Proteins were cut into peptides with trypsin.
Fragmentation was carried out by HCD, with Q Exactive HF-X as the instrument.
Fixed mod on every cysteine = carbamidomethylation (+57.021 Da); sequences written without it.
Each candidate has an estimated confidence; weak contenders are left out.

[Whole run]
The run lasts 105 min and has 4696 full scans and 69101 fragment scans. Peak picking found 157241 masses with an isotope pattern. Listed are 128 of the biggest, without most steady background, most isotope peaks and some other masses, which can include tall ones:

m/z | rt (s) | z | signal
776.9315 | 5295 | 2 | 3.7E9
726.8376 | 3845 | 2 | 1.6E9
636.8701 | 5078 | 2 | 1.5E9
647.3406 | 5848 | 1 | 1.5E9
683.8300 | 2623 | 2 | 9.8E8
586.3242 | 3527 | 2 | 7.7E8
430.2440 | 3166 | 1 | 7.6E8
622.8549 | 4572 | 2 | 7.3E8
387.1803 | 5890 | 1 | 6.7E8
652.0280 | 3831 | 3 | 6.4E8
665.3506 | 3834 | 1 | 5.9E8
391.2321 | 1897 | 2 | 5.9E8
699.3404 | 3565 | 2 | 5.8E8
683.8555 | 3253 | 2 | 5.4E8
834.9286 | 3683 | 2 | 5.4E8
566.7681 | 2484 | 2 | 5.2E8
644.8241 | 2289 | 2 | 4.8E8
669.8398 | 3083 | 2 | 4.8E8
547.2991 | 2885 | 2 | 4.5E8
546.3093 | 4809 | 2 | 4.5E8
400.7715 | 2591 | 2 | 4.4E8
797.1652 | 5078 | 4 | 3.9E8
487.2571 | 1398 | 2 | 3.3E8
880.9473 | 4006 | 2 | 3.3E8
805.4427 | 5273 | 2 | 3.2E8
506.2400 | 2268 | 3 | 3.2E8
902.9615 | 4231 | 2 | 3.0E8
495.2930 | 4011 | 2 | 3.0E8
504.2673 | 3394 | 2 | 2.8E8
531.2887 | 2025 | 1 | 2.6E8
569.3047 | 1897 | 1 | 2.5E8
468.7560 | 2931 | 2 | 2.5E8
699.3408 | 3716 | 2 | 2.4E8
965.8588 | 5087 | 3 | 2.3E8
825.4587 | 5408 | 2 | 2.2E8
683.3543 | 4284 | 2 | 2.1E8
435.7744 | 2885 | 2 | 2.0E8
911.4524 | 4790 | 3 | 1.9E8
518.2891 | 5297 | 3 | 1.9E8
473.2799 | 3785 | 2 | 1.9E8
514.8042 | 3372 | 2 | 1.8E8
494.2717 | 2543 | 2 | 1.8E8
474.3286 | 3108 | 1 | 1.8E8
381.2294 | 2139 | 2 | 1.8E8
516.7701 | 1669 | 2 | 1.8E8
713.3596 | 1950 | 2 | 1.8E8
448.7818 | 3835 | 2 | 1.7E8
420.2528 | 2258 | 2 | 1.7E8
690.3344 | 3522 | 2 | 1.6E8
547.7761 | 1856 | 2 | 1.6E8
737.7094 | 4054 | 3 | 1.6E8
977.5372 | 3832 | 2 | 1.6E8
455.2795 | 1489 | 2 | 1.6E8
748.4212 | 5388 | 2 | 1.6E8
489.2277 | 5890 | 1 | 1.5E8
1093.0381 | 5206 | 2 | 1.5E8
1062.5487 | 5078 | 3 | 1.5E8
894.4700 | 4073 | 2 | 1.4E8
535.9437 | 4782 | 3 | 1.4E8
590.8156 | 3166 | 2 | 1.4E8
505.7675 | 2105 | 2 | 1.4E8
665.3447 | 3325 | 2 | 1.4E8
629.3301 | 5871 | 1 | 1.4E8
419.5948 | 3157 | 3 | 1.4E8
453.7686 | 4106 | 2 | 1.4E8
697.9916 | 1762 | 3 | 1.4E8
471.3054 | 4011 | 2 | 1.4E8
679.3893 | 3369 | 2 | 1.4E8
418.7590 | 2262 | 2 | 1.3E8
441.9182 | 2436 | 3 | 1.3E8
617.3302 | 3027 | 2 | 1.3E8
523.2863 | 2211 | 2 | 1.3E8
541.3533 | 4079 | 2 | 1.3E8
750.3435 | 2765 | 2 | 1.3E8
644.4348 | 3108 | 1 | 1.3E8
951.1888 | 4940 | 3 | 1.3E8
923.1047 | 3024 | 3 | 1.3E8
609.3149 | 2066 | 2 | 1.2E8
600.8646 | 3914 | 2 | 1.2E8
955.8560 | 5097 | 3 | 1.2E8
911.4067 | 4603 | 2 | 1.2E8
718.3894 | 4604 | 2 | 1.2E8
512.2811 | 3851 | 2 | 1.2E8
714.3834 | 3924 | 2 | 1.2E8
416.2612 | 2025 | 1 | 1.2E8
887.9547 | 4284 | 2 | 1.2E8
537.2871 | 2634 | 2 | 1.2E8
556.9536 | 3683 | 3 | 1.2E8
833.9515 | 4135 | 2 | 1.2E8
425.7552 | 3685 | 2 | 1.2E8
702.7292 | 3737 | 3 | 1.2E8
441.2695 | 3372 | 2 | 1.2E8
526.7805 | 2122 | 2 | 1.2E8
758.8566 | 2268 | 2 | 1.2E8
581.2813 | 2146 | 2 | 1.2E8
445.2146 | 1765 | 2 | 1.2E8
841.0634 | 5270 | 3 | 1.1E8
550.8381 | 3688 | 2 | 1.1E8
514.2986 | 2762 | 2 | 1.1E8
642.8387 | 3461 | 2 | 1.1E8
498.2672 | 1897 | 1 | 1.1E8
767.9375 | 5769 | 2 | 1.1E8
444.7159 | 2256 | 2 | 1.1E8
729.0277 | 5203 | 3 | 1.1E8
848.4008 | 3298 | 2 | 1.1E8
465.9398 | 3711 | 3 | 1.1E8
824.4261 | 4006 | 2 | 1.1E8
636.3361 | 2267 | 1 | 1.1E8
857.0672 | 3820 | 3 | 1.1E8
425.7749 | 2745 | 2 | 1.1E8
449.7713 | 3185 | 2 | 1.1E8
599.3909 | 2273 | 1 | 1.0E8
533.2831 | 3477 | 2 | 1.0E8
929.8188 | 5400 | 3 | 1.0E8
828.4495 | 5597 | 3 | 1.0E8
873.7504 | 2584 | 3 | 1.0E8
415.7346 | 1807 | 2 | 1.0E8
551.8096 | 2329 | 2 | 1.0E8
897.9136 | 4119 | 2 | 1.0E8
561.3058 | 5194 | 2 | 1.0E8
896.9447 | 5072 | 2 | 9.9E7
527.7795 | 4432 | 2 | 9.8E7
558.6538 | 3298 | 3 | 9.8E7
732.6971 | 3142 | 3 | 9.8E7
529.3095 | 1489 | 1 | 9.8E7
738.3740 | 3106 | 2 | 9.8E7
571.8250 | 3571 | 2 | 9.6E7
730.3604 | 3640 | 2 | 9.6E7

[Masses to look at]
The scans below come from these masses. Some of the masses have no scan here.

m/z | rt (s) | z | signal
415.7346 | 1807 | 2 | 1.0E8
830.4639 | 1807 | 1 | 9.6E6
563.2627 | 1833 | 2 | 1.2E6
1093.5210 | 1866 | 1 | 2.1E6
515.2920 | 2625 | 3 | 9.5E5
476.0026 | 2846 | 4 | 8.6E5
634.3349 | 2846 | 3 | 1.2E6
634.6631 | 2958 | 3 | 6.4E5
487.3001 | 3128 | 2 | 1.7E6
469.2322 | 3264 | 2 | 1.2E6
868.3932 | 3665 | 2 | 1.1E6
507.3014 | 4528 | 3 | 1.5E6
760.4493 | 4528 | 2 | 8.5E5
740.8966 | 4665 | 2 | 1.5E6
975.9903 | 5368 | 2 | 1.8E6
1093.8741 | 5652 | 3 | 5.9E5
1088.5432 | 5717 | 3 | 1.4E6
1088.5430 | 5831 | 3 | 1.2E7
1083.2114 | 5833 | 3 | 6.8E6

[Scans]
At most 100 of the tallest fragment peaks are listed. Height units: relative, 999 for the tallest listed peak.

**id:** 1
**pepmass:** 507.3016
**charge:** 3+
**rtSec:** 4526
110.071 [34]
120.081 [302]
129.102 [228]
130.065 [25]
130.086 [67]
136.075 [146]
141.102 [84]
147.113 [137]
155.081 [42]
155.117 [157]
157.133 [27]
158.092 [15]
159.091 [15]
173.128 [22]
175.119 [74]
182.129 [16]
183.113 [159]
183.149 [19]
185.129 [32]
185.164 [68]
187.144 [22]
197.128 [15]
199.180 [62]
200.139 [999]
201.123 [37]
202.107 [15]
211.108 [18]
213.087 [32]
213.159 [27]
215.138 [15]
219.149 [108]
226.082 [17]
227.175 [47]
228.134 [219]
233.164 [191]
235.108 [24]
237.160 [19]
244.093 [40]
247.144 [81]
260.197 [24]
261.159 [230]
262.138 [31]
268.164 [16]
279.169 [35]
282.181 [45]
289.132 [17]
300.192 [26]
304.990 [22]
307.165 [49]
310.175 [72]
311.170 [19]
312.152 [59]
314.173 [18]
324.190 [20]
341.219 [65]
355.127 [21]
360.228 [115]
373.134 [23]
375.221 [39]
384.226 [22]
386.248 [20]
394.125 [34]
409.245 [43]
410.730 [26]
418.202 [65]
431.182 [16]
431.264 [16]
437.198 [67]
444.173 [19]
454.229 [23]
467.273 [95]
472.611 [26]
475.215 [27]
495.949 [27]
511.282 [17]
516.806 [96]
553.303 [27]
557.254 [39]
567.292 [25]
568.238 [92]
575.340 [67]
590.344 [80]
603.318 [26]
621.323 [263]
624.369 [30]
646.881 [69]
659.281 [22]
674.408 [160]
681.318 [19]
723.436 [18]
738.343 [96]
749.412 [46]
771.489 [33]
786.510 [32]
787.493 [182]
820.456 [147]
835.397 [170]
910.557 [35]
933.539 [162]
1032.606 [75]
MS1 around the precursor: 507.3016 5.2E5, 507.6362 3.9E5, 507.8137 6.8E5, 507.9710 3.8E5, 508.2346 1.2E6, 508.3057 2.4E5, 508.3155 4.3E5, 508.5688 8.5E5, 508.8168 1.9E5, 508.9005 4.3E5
Possible identities: {"NILFVIAKPDVYK": "99%"}
Peaks accounted for: 200.14 (a2), 120.08 (imm F), 621.32 (y5), 261.16 (int LF), 129.10 (y1-H2O), 228.13 (b2), 233.16 (int LF-CO), 933.54 (y8), 820.46 (y7), 136.08 (imm Y), 147.11 (y1), 360.23 (int LFV), 219.15 (int FV-CO), 516.81 (y9^2+), 467.27 (y8^2+), 247.14 (int FV), 590.34 (y10^2+), 1032.61 (y9), 310.18 (y2), 646.88 (y11^2+), 185.16 (int VI-CO), 130.09 (y1-NH3), 341.22 (b3), 199.18 (int IL-CO), 312.15 (int PDV), 227.18 (int IL), 749.41 (y6), 409.25 (y3), 185.13 (int IA), 213.09 (int PD), 157.13 (int IA-CO), 213.16 (int VI), 475.22 (int PDVY), 603.32 (y5-H2O), 410.73 (y7^2+), 324.19 (b3-NH3), 311.17 (y5^2+), 211.11 (b2-NH3), 431.26 (int FVIA)

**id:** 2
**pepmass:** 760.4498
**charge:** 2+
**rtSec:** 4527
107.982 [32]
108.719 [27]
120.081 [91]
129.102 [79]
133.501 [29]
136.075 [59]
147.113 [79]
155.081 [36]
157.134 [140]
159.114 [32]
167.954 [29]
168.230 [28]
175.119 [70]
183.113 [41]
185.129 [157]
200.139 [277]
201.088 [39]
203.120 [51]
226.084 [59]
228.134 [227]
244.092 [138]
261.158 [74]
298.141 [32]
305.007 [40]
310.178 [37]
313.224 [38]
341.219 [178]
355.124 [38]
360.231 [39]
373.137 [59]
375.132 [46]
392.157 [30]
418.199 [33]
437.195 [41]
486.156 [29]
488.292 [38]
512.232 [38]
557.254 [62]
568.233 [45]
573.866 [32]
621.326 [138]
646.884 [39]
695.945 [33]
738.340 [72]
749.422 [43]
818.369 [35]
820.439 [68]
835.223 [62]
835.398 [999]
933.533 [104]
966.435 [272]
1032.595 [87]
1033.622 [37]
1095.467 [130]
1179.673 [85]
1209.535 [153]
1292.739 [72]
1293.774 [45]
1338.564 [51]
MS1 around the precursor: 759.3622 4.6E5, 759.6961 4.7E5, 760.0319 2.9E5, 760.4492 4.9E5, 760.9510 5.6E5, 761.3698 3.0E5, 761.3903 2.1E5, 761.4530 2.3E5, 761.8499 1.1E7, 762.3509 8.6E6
Same neutral mass as scan 1, at another charge and at about the same time. Shared peaks include scan 1's b3, y1, y2, y5, y6, y8, y9 and y11^2+.
Possible identities: {"NILFVIAKPDVYK": "99%"}
Peaks accounted for: 200.14 (a2), 228.13 (b2), 341.22 (b3), 621.33 (y5), 933.53 (y8), 120.08 (imm F), 1032.60 (y9), 1179.67 (y10), 129.10 (y1-H2O), 147.11 (y1), 1292.74 (y11), 136.08 (imm Y), 749.42 (y6), 646.88 (y11^2+), 488.29 (b4), 313.22 (a3), 310.18 (y2)

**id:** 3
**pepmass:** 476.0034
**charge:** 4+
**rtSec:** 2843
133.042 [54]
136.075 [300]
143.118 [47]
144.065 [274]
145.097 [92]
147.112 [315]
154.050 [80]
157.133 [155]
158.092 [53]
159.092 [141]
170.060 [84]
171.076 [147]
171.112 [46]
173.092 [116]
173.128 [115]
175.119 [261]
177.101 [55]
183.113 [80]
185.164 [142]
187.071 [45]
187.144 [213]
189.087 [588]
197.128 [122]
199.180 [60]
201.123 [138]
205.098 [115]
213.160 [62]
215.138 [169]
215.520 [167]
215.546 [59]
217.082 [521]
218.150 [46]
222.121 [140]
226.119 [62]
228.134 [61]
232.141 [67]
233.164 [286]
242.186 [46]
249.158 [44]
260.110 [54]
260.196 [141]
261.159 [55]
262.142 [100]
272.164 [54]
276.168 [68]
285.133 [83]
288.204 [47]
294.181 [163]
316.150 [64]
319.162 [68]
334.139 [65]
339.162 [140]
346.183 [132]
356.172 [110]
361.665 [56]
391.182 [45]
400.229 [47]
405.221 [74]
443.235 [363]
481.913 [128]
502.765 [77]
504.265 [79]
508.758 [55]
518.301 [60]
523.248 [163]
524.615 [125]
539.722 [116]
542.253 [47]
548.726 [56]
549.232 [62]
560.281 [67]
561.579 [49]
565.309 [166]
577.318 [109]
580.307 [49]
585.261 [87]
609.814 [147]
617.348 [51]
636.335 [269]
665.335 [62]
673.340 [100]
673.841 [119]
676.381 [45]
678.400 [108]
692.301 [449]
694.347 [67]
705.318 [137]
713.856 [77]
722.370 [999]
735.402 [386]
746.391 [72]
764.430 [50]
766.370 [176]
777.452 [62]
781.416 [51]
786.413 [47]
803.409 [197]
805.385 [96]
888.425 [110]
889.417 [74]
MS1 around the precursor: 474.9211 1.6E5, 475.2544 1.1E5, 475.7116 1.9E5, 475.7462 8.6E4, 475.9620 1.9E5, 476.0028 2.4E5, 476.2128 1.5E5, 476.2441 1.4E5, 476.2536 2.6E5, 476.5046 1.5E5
Possible identities: {"DTIKPQVDRYELPNGR": "99%"}
Peaks accounted for: 722.37 (y12^2+), 189.09 (a2), 217.08 (b2), 443.24 (y4), 136.08 (imm Y), 175.12 (y1), 609.81 (y10^2+), 222.12 (y4^2+), 346.18 (y3), 481.91 (y12^3+), 524.62 (y13^3+), 673.84 (y11^2+), 673.34 (b11^2+), 713.86 (y12-NH3^2+), 502.77 (y8^2+), 232.14 (y2), 560.28 (y9^2+), 665.34 (y11-NH3^2+), 158.09 (y1-NH3), 764.43 (b7-H2O), 786.41 (y13^2+)

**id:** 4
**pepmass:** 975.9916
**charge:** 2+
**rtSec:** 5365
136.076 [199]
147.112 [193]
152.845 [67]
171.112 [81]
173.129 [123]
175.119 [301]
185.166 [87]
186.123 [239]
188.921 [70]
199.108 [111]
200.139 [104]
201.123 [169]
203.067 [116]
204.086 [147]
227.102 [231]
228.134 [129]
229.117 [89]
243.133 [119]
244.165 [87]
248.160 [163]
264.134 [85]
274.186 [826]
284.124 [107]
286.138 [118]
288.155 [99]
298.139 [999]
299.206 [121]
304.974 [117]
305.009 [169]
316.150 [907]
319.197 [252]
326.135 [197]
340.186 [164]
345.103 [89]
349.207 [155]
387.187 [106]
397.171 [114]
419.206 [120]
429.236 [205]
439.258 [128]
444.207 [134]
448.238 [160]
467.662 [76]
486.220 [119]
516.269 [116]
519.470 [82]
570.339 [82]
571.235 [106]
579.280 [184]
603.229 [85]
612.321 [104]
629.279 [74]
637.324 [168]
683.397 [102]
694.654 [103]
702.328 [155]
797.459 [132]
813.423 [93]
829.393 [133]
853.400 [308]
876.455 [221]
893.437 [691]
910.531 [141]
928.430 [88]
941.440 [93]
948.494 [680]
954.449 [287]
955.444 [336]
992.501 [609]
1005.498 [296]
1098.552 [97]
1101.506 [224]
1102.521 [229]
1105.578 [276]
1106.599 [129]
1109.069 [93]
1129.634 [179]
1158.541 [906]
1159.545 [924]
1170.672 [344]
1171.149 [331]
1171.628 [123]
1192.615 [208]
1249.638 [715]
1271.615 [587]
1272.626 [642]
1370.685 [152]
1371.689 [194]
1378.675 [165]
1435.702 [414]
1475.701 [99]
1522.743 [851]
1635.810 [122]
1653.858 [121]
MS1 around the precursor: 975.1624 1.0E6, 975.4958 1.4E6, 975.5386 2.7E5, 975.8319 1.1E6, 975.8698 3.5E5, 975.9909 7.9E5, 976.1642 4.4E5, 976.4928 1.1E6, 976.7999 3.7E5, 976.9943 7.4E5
Possible identities: {"DSIISGEGSIVSNLMEATK": "99%"}
Peaks accounted for: 298.14 (b3-H2O), 316.15 (b3), 1522.74 (y15), 1249.64 (y12), 893.44 (y8), 992.50 (y9), 1435.70 (y14), 1105.58 (y10), 319.20 (y3), 1192.62 (y11), 429.24 (b4), 147.11 (y1), 579.28 (y5), 1378.68 (y13), 248.16 (y2), 448.24 (y4), 702.33 (b7), 1635.81 (y16), 516.27 (b5), 203.07 (b2), 387.19 (int ISGE), 288.16 (a3), 941.44 (b10-H2O)

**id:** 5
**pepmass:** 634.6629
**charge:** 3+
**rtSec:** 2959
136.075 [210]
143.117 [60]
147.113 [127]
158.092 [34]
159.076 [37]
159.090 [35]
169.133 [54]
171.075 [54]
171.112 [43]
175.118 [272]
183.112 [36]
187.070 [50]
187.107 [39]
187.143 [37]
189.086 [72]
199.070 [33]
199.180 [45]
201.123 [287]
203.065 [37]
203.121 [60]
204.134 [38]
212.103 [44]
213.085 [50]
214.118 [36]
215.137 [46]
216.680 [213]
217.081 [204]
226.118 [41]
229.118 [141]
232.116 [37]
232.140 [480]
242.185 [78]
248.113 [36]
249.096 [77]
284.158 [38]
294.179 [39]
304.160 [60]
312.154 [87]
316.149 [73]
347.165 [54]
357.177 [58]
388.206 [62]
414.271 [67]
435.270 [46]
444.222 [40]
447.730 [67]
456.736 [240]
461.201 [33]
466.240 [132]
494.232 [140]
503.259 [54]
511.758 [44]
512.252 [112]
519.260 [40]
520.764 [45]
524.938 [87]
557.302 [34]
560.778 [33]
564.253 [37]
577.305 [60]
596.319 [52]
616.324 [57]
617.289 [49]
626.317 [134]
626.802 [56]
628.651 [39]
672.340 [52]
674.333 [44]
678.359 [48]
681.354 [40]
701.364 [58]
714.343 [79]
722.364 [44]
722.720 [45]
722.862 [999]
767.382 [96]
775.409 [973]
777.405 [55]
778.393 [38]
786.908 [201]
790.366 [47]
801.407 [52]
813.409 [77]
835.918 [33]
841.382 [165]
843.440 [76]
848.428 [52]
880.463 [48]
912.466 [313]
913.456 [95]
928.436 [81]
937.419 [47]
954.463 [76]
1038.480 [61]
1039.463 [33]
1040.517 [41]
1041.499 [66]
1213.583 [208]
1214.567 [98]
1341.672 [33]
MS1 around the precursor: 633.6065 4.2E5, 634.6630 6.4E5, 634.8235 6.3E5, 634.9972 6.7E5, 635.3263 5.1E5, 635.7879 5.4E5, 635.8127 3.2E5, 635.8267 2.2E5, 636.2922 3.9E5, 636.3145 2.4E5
Against scan 3, the neutral mass is about 0.98 Da heavier. Recurring here: that scan's b2, y1 and y2. Moved by the same mass, divided by the ion's charge: scan 3's y3 to 347.17, y4 to 444.22, y8^2+ to 503.26, y9^2+ to 560.78, y11^2+ to 674.33.
Possible identities: {"DTIKPQVDRYELPN[+0.9840]GR": "99%"}
Peaks accounted for: 722.86 (y12^2+), 232.14 (y2), 175.12 (y1), 136.08 (imm Y), 217.08 (b2), 786.91 (y13^2+), 524.94 (y13^3+), 312.15 (b3-H2O), 714.34 (y12-NH3^2+), 843.44 (y14^2+), 189.09 (a2), 347.17 (y3), 503.26 (y8^2+), 596.32 (y15^3+), 674.33 (y11^2+), 444.22 (y4), 628.65 (parent-H2O^3+), 778.39 (y13-NH3^2+), 158.09 (y1-NH3), 557.30 (y5), 560.78 (y9^2+), 199.07 (b2-H2O), 835.92 (b14^2+)

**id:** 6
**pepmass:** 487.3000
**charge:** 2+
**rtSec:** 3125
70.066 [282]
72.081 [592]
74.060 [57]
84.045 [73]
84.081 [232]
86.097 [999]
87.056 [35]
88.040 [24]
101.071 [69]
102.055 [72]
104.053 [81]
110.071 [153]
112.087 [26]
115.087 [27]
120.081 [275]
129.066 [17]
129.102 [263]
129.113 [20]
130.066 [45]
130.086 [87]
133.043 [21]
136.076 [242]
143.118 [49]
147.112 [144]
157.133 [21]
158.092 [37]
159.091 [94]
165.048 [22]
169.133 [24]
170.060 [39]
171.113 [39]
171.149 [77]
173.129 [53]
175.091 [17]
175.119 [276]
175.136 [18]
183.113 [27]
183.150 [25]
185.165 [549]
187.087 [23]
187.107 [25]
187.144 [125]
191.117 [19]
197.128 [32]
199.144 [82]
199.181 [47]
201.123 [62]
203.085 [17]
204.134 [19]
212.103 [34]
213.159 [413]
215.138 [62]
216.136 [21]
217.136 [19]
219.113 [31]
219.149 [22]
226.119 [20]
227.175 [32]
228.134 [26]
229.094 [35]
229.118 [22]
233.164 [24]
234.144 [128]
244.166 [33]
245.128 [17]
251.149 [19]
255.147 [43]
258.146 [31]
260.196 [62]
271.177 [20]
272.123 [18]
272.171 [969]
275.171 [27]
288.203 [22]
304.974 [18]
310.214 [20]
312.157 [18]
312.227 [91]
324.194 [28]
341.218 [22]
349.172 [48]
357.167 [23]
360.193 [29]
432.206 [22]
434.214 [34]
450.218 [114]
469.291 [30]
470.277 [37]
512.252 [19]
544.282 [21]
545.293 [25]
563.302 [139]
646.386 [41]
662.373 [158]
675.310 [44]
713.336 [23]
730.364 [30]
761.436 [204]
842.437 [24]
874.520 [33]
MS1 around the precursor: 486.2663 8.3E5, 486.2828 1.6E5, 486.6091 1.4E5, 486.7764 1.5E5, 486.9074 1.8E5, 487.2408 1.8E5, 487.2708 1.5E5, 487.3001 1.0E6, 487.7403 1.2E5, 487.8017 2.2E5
Possible identities: {"VLVVITDSK": "99%"}
Peaks accounted for: 86.10 (imm L/I), 72.08 (imm V), 185.17 (a2), 213.16 (b2), 129.10 (y1-H2O), 84.08 (imm K-NH3), 761.44 (y7), 662.37 (y6), 147.11 (y1), 563.30 (y5), 234.14 (y2), 187.14 (int IT-CO), 450.22 (y4), 312.23 (b3), 130.09 (y1-NH3), 199.14 (int VV), 171.15 (int VV-CO), 215.14 (int IT), 74.06 (imm T), 349.17 (y3), 874.52 (y8), 197.13 (int IT-H2O), 545.29 (y5-H2O), 88.04 (imm D), 432.21 (y4-H2O), 216.14 (y2-H2O)

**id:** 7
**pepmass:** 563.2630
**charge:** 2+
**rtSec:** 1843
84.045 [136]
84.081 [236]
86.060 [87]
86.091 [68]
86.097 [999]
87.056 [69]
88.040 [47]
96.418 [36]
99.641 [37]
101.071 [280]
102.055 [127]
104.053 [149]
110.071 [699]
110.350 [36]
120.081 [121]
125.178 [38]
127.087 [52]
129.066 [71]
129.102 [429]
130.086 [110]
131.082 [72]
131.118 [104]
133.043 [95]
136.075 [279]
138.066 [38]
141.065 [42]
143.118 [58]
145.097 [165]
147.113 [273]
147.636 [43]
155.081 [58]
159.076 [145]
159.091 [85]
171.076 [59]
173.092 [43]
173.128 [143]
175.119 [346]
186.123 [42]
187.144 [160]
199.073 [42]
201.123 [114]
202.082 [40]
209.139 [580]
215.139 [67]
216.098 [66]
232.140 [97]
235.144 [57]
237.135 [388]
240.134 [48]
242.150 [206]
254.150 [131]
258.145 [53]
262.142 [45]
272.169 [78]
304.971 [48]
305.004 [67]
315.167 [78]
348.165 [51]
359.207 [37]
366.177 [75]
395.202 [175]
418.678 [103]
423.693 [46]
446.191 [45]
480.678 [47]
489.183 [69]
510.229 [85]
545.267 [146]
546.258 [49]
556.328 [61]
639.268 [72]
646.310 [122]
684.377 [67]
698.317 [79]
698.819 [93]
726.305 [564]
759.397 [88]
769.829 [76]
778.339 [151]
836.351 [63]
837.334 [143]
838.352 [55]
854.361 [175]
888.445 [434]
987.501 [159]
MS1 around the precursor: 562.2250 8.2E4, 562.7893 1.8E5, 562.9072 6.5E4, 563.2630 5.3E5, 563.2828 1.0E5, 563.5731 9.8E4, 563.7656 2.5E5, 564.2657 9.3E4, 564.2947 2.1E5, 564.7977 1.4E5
Possible identities: {"ASLQSEDYGR": "99%"}
Peaks accounted for: 86.10 (imm L/I), 726.31 (y6), 175.12 (y1), 101.07 (imm Q), 136.08 (imm Y), 854.36 (y7), 395.20 (y3), 159.08 (b2), 837.33 (y7-NH3), 84.05 (imm E-H2O), 254.15 (b3-H2O), 102.06 (imm E), 418.68 (y7-H2O^2+), 232.14 (y2), 510.23 (y4), 639.27 (y5), 131.08 (a2), 836.35 (y7-H2O), 88.04 (imm D), 141.07 (b2-H2O)

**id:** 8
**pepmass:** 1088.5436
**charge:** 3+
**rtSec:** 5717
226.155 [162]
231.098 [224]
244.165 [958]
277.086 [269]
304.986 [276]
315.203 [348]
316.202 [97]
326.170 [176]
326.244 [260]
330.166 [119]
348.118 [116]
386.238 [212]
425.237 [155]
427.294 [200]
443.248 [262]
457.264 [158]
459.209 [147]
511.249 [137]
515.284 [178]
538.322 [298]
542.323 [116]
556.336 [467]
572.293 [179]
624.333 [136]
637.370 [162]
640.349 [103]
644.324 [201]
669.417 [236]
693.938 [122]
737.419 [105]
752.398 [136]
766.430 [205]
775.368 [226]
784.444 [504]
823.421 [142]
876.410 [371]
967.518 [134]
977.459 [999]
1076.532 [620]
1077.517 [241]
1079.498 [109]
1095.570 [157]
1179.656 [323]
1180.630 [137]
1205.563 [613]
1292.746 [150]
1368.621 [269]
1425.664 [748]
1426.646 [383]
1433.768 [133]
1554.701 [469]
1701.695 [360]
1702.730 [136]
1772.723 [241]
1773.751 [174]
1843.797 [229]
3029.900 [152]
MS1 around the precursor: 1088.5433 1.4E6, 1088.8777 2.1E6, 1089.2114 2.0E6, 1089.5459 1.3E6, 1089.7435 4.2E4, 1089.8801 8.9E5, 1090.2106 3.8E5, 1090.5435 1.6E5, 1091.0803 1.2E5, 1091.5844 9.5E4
Possible identities: {"VLITEIDPINALQAAM[+15.9949]EGYEVTTMEEAAPK": "99%"}
Peaks accounted for: 977.46 (y9), 244.17 (y2), 1425.66 (y13), 1076.53 (y10), 1205.56 (y11), 784.44 (b7), 1554.70 (y14), 556.34 (b5), 876.41 (y8), 315.20 (y3), 1179.66 (b11), 538.32 (b5-H2O), 277.09 (int M[+15.9949]E), 1368.62 (y12), 326.24 (b3), 669.42 (b6), 1843.80 (y17), 775.37 (y7), 231.10 (int TE), 386.24 (y4), 766.43 (b7-H2O), 644.32 (y6), 427.29 (b4), 515.28 (y5), 326.17 (int IDP), 637.37 (int PINALQ), 226.16 (y2-H2O), 457.26 (int LITE), 1292.75 (b12), 459.21 (int TEID), 330.17 (int EVT)

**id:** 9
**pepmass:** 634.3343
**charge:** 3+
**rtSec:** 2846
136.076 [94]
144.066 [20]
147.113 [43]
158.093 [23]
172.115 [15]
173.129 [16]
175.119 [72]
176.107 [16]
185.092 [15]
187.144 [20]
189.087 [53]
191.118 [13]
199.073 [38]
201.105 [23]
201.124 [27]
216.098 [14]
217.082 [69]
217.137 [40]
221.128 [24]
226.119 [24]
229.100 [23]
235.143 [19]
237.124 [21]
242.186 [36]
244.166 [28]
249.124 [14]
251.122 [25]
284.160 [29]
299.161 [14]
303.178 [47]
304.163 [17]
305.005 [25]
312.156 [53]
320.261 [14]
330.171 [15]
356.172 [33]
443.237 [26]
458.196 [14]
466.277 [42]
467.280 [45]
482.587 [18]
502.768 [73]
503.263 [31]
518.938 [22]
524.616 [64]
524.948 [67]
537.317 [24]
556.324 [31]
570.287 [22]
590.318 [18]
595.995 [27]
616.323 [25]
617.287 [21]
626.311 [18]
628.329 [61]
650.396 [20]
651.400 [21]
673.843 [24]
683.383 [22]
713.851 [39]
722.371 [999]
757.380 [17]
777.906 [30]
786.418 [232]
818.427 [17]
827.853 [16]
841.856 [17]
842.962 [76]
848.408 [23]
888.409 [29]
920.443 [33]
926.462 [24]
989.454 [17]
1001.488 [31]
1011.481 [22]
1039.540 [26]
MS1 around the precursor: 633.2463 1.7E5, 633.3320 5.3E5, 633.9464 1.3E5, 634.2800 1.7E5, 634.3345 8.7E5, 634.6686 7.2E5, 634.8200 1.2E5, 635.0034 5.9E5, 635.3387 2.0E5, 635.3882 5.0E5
Same neutral mass as scan 3, at another charge and at about the same time. Recurring here: scan 3's b2, y1, y4, y8^2+, y11^2+, y12^2+, y13^2+ and y13^3+.
Possible identities: {"DTIKPQVDRYELPNGR": "99%"}
Peaks accounted for: 722.37 (y12^2+), 786.42 (y13^2+), 136.08 (imm Y), 842.96 (y14^2+), 502.77 (y8^2+), 175.12 (y1), 217.08 (b2), 524.95 (y13^3+ M+1), 524.62 (y13^3+), 628.33 (parent-H2O^3+), 189.09 (a2), 312.16 (b3-H2O), 713.85 (y12-NH3^2+), 199.07 (b2-H2O), 242.19 (int IK), 556.32 (y5), 777.91 (y13-NH3^2+), 596.00 (y15^3+), 443.24 (y4), 226.12 (int PQ), 673.84 (y11^2+), 158.09 (y1-NH3)

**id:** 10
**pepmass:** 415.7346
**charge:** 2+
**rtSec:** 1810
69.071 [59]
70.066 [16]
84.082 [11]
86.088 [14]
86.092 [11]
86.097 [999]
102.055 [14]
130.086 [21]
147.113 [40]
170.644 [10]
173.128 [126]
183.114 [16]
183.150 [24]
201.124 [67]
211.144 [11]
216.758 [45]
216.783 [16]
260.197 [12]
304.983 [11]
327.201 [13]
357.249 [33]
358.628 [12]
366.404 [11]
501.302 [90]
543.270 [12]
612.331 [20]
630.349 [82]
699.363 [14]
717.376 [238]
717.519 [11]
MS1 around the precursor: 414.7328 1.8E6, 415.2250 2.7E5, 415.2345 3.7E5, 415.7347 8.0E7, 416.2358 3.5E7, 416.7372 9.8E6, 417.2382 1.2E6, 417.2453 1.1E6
Possible identities: {"ISESGPIK": "90%"}
Peaks accounted for: 86.10 (imm L/I), 717.38 (y7), 173.13 (a2), 501.30 (y5), 630.35 (y6), 201.12 (b2), 147.11 (y1), 357.25 (y3), 183.15 (int PI-CO), 130.09 (y1-NH3), 612.33 (y6-H2O), 70.07 (imm P), 183.11 (b2-H2O), 699.36 (y7-H2O), 102.06 (imm E), 260.20 (y2), 84.08 (imm K-NH3), 211.14 (int PI)

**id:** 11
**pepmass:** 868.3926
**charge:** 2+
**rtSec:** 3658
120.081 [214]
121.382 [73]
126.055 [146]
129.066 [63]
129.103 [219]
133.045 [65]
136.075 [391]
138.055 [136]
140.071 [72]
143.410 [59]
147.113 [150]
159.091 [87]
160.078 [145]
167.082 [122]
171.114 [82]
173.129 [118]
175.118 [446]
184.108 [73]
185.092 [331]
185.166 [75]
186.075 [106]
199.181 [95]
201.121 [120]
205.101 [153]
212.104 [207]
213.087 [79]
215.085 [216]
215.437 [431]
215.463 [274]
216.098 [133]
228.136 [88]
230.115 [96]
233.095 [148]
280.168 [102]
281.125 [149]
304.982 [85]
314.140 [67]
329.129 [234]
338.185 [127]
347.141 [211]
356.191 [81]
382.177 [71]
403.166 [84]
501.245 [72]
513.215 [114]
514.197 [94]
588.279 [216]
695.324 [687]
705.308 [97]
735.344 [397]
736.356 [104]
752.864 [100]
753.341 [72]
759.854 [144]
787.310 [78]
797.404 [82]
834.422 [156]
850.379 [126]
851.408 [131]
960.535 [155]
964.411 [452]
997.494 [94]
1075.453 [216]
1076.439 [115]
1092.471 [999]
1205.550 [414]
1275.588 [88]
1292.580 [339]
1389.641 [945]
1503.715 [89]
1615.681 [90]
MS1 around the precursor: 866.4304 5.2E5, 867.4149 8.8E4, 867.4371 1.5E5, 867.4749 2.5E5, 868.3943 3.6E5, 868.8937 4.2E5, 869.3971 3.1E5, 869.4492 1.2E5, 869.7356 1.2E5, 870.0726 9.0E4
Possible identities: {"MTNPSIQNDFSYYR": "99%"}
Peaks accounted for: 1092.47 (y8), 1389.64 (y11), 695.32 (y11^2+), 964.41 (y7), 175.12 (y1), 1205.55 (y9), 735.34 (y5), 136.08 (imm Y), 1292.58 (y10), 185.09 (int PS), 329.13 (b3-H2O), 215.09 (b2-H2O), 588.28 (y4), 1075.45 (y8-NH3), 120.08 (imm F), 347.14 (b3), 212.10 (int NP), 205.10 (a2), 233.10 (b2), 216.10 (int TN), 338.19 (y2), 850.38 (y6), 167.08 (int PS-H2O), 201.12 (int SI), 173.13 (int SI-CO), 513.22 (b5-H2O), 514.20 (b5-NH3), 356.19 (int IQN), 184.11 (int NP-CO), 501.25 (y3)

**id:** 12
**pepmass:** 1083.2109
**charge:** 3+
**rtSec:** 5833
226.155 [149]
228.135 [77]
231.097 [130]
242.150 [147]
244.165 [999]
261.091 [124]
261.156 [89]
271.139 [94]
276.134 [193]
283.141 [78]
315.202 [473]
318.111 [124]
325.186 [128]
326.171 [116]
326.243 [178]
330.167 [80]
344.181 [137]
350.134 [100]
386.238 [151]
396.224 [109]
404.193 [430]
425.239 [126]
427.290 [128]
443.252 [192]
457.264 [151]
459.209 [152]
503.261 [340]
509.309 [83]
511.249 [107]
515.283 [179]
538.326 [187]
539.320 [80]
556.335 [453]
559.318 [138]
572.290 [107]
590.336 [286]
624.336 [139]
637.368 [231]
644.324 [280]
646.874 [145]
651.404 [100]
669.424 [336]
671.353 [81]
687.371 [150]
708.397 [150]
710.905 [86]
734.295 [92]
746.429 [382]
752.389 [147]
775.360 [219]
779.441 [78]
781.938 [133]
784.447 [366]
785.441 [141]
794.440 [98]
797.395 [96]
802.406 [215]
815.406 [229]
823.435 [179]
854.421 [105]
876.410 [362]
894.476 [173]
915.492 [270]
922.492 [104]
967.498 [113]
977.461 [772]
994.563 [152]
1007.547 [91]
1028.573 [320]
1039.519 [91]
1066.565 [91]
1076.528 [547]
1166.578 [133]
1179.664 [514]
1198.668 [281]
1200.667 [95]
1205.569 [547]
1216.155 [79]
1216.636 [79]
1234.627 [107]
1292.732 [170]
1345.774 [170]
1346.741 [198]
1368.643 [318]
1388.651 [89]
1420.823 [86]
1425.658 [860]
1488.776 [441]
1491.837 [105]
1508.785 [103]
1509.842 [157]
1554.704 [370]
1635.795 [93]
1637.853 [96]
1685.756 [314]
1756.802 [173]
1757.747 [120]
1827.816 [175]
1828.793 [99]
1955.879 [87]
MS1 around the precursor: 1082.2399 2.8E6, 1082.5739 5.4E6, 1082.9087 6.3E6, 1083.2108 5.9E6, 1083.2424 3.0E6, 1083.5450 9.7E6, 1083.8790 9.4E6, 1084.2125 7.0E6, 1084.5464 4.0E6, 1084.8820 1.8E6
Compared with scan 8, this peptide measures about 16.00 Da lighter. Recurring here: that scan's y7, y8, y9, y10, y11, y12, y13 and y14. Moved by the same mass: scan 8's y17 to 1827.82.
Possible identities: {"VLITEIDPINALQAAMEGYEVTTMEEAAPK": "99%"}
Peaks accounted for: 244.17 (y2), 1425.66 (y13), 977.46 (y9), 1076.53 (y10), 1205.57 (y11), 1179.66 (b11), 315.20 (y3), 556.34 (b5), 1554.70 (y14), 784.45 (b7), 876.41 (y8), 669.42 (b6), 1368.64 (y12), 1685.76 (y15), 644.32 (y6), 637.37 (int PINALQ), 775.36 (y7), 538.33 (b5-H2O), 515.28 (y5), 326.24 (b3), 1827.82 (y17), 1756.80 (y16), 1292.73 (b12), 459.21 (int TEID), 994.56 (b9), 457.26 (int LITE), 386.24 (y4), 226.16 (y2-H2O), 242.15 (int LQ), 344.18 (int ITE), 231.10 (int TE), 427.29 (b4), 325.19 (int PIN), 318.11 (int MEG), 261.09 (int ME), 326.17 (int IDP), 396.22 (int PINA), 1491.84 (b14), 651.40 (b6-H2O), 350.13 (int EGY), 271.14 (int QAA), 1955.88 (y18), 1420.82 (b13), 509.31 (int PINAL), 330.17 (int EVT), 228.14 (int IN)
Likely co-fragmented peptide: FQQVPSQPGQTSPLLQYFGILLDQGQLNK [z=3] - 261.16 (y2), 276.13 (b2), 404.19 (b3), 503.26 (b4), 559.32 (y5), 802.41 (y7), 815.41 (b7), 915.49 (y8), 1028.57 (y9)

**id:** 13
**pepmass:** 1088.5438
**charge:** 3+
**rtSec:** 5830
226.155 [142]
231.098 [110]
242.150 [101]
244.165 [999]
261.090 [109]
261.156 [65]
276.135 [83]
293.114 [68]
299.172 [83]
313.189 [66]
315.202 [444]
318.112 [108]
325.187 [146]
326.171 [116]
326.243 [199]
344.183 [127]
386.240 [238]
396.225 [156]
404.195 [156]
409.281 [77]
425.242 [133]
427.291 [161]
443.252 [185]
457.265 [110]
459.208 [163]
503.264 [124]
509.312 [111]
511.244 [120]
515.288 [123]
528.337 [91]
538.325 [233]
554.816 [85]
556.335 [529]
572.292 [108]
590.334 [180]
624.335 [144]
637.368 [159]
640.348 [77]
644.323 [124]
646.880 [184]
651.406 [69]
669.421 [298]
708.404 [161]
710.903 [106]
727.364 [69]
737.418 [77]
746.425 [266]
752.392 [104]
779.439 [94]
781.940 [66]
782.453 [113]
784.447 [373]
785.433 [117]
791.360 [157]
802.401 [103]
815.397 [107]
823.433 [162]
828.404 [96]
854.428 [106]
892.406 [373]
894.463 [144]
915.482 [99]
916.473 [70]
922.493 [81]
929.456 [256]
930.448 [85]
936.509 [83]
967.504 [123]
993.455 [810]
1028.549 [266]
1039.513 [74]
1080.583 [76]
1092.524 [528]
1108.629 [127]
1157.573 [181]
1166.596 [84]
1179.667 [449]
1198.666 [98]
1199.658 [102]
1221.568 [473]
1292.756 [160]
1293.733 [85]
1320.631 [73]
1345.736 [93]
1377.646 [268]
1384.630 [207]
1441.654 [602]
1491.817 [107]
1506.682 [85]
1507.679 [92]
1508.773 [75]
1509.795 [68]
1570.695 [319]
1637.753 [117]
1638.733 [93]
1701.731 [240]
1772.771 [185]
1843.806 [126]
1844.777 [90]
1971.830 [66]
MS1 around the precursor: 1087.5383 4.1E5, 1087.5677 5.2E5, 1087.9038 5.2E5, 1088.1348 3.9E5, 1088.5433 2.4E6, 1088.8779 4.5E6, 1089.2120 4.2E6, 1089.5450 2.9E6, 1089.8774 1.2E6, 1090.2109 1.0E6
The same precursor as scan 8, but 2 min later. A modification may sit on another residue here, which would move the fragments between the two sites. The peaks in common include that scan's b11, b12, y2, y3, y4, y5, y6 and y17.
Possible identities: {"VLITEIDPINALQAAMEGYEVTTM[+15.9949]EEAAPK": "99%"}
Peaks accounted for: 244.17 (y2), 993.46 (y9), 1441.65 (y13), 556.34 (b5), 1092.52 (y10), 1221.57 (y11), 1179.67 (b11), 315.20 (y3), 892.41 (y8), 784.45 (b7), 1570.70 (y14), 669.42 (b6), 1377.65 (y13-CH4SO), 929.46 (y9-CH4SO), 1701.73 (y15), 386.24 (y4), 538.33 (b5-H2O), 1384.63 (y12), 326.24 (b3), 1772.77 (y16), 1157.57 (y11-CH4SO), 459.21 (int TEID), 427.29 (b4), 1292.76 (b12), 637.37 (int PINALQ), 791.36 (y7), 396.23 (int PINA), 325.19 (int PIN), 226.16 (y2-H2O), 344.18 (int ITE), 1108.63 (b10), 1843.81 (y17), 644.32 (y6), 515.29 (y5), 326.17 (int IDP), 509.31 (int PINAL), 457.27 (int LITE), 231.10 (int TE), 261.09 (int ME), 318.11 (int MEG), 242.15 (int LQ), 828.40 (y8-CH4SO), 528.34 (a5), 299.17 (int INA), 409.28 (b4-H2O), 1320.63 (y12-CH4SO), 727.36 (y7-CH4SO), 651.41 (b6-H2O), 293.11 (int YE), 313.19 (int ALQ)

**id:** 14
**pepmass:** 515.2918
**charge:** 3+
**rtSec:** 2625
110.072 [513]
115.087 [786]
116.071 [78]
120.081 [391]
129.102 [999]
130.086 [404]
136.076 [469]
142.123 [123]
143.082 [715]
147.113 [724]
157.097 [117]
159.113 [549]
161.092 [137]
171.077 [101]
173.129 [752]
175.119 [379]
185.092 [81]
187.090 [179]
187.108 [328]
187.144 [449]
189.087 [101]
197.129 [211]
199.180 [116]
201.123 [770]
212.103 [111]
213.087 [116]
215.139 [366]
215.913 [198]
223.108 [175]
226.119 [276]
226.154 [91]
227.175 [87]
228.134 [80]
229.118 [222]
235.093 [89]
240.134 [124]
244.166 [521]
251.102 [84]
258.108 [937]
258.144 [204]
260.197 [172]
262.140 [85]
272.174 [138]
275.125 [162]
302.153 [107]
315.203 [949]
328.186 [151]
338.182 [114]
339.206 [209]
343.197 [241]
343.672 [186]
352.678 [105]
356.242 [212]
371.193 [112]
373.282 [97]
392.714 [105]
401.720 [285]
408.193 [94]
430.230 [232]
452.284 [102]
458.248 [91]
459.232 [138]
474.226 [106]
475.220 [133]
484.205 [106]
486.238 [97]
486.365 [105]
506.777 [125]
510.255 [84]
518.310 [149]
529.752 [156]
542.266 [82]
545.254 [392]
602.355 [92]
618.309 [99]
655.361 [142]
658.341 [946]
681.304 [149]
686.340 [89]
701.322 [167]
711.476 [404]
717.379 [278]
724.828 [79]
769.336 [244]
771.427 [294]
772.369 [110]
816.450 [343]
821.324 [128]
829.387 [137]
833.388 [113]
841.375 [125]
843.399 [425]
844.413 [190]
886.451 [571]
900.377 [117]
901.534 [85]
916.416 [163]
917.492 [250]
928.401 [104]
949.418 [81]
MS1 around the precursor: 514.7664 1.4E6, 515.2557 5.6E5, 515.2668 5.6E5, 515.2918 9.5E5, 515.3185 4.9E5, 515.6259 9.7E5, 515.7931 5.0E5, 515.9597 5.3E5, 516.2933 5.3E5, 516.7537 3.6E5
Possible identities: {"SLHHQTEPQILLK": "98%"}
Peaks accounted for: 129.10 (y1-H2O), 201.12 (b2), 173.13 (a2), 147.11 (y1), 110.07 (imm H), 187.14 (y3^2+), 130.09 (y1-NH3), 711.48 (y6), 229.12 (b4-H2O^2+), 356.24 (y6^2+), 339.21 (int PQI), 343.67 (b6-H2O^2+), 260.20 (y2), 529.75 (b9^2+), 338.18 (b3), 833.39 (b7), 302.15 (b5^2+), 486.37 (y4), 352.68 (b6^2+), 452.28 (int PQIL), 373.28 (y3), 408.19 (b7-H2O^2+), 686.34 (b6-H2O)

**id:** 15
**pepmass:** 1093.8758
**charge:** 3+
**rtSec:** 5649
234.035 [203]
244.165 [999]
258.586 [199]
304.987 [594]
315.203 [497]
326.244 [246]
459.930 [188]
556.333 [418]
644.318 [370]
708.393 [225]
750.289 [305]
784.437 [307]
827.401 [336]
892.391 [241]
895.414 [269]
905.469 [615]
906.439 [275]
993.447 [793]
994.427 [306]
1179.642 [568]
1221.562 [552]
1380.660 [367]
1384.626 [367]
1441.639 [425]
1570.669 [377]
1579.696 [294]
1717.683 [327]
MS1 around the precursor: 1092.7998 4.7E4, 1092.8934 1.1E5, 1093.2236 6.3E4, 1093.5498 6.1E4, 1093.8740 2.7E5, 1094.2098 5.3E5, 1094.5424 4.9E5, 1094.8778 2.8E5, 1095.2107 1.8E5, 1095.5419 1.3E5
Relative to scan 13, the neutral mass is about 16.00 Da heavier. The peaks in common include that scan's y3, y6, y8, y9, y11, y12, y13 and y14.
Possible identities: {"VLITEIDPINALQAAM[+15.9949]EGYEVTTM[+15.9949]EEAAPK": "90%"}
Peaks accounted for: 244.17 (y2), 993.45 (y9), 1179.64 (b11), 1221.56 (y11), 315.20 (y3), 1441.64 (y13), 556.33 (b5), 1570.67 (y14), 644.32 (y6), 1384.63 (y12), 1717.68 (y15), 784.44 (b7), 994.43 (y18^2+), 326.24 (b3), 892.39 (y8)

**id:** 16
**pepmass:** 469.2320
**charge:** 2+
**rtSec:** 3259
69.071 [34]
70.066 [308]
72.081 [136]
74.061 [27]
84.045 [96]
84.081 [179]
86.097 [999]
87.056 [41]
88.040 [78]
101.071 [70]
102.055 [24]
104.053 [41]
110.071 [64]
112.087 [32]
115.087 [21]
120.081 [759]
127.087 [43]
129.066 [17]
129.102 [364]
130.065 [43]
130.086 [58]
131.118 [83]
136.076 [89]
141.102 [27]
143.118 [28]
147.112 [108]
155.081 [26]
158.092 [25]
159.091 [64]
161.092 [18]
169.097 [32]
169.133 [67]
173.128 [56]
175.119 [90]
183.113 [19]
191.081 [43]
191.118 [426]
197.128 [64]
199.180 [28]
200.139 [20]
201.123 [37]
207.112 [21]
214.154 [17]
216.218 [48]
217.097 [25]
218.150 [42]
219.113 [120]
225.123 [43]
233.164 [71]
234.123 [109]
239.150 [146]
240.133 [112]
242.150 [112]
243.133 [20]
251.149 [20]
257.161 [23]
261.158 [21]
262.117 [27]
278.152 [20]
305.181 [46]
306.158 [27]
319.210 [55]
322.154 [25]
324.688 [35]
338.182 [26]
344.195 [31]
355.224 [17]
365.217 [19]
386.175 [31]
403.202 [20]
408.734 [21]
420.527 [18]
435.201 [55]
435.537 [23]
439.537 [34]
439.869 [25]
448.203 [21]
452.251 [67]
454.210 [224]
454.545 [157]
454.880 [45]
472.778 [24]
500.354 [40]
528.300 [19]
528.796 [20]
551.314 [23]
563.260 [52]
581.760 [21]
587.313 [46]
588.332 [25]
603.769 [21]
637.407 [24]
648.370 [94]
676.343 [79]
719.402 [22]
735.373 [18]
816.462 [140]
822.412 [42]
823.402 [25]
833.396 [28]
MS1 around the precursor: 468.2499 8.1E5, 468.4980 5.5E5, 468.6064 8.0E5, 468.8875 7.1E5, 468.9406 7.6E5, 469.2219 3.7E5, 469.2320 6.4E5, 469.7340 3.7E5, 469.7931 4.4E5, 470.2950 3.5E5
Possible identities: {"NFLQEMR": "80%"}
Peaks accounted for: 86.10 (imm L/I), 120.08 (imm F), 234.12 (a2), 84.05 (imm E-H2O), 175.12 (y1), 676.34 (y5), 101.07 (imm Q), 435.20 (y3), 563.26 (y4), 104.05 (imm M), 87.06 (a1), 112.09 (imm R-NH3), 306.16 (y2), 262.12 (b2), 823.40 (y6), 158.09 (y1-NH3), 102.06 (imm E), 403.20 (y6-H2O^2+)

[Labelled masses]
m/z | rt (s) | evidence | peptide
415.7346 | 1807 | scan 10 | ISESGPIK
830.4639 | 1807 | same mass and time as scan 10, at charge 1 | ISESGPIK
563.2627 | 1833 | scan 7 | ASLQSEDYGR
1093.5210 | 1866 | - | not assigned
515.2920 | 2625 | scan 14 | SLHHQTEPQILLK
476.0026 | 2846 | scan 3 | DTIKPQVDRYELPNGR
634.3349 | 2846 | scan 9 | DTIKPQVDRYELPNGR
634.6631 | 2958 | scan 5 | DTIKPQVDRYELPN[+0.9840]GR
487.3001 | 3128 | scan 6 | VLVVITDSK
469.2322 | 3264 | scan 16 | NFLQEMR (uncertain)
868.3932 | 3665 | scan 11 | MTNPSIQNDFSYYR
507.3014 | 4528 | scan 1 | NILFVIAKPDVYK
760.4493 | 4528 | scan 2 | NILFVIAKPDVYK
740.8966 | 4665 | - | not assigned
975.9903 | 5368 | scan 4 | DSIISGEGSIVSNLMEATK
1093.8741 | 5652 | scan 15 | VLITEIDPINALQAAM[+15.9949]EGYEVTTM[+15.9949]EEAAPK
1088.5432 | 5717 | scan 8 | VLITEIDPINALQAAM[+15.9949]EGYEVTTMEEAAPK
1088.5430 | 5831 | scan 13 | VLITEIDPINALQAAMEGYEVTTM[+15.9949]EEAAPK
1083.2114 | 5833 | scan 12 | VLITEIDPINALQAAMEGYEVTTMEEAAPK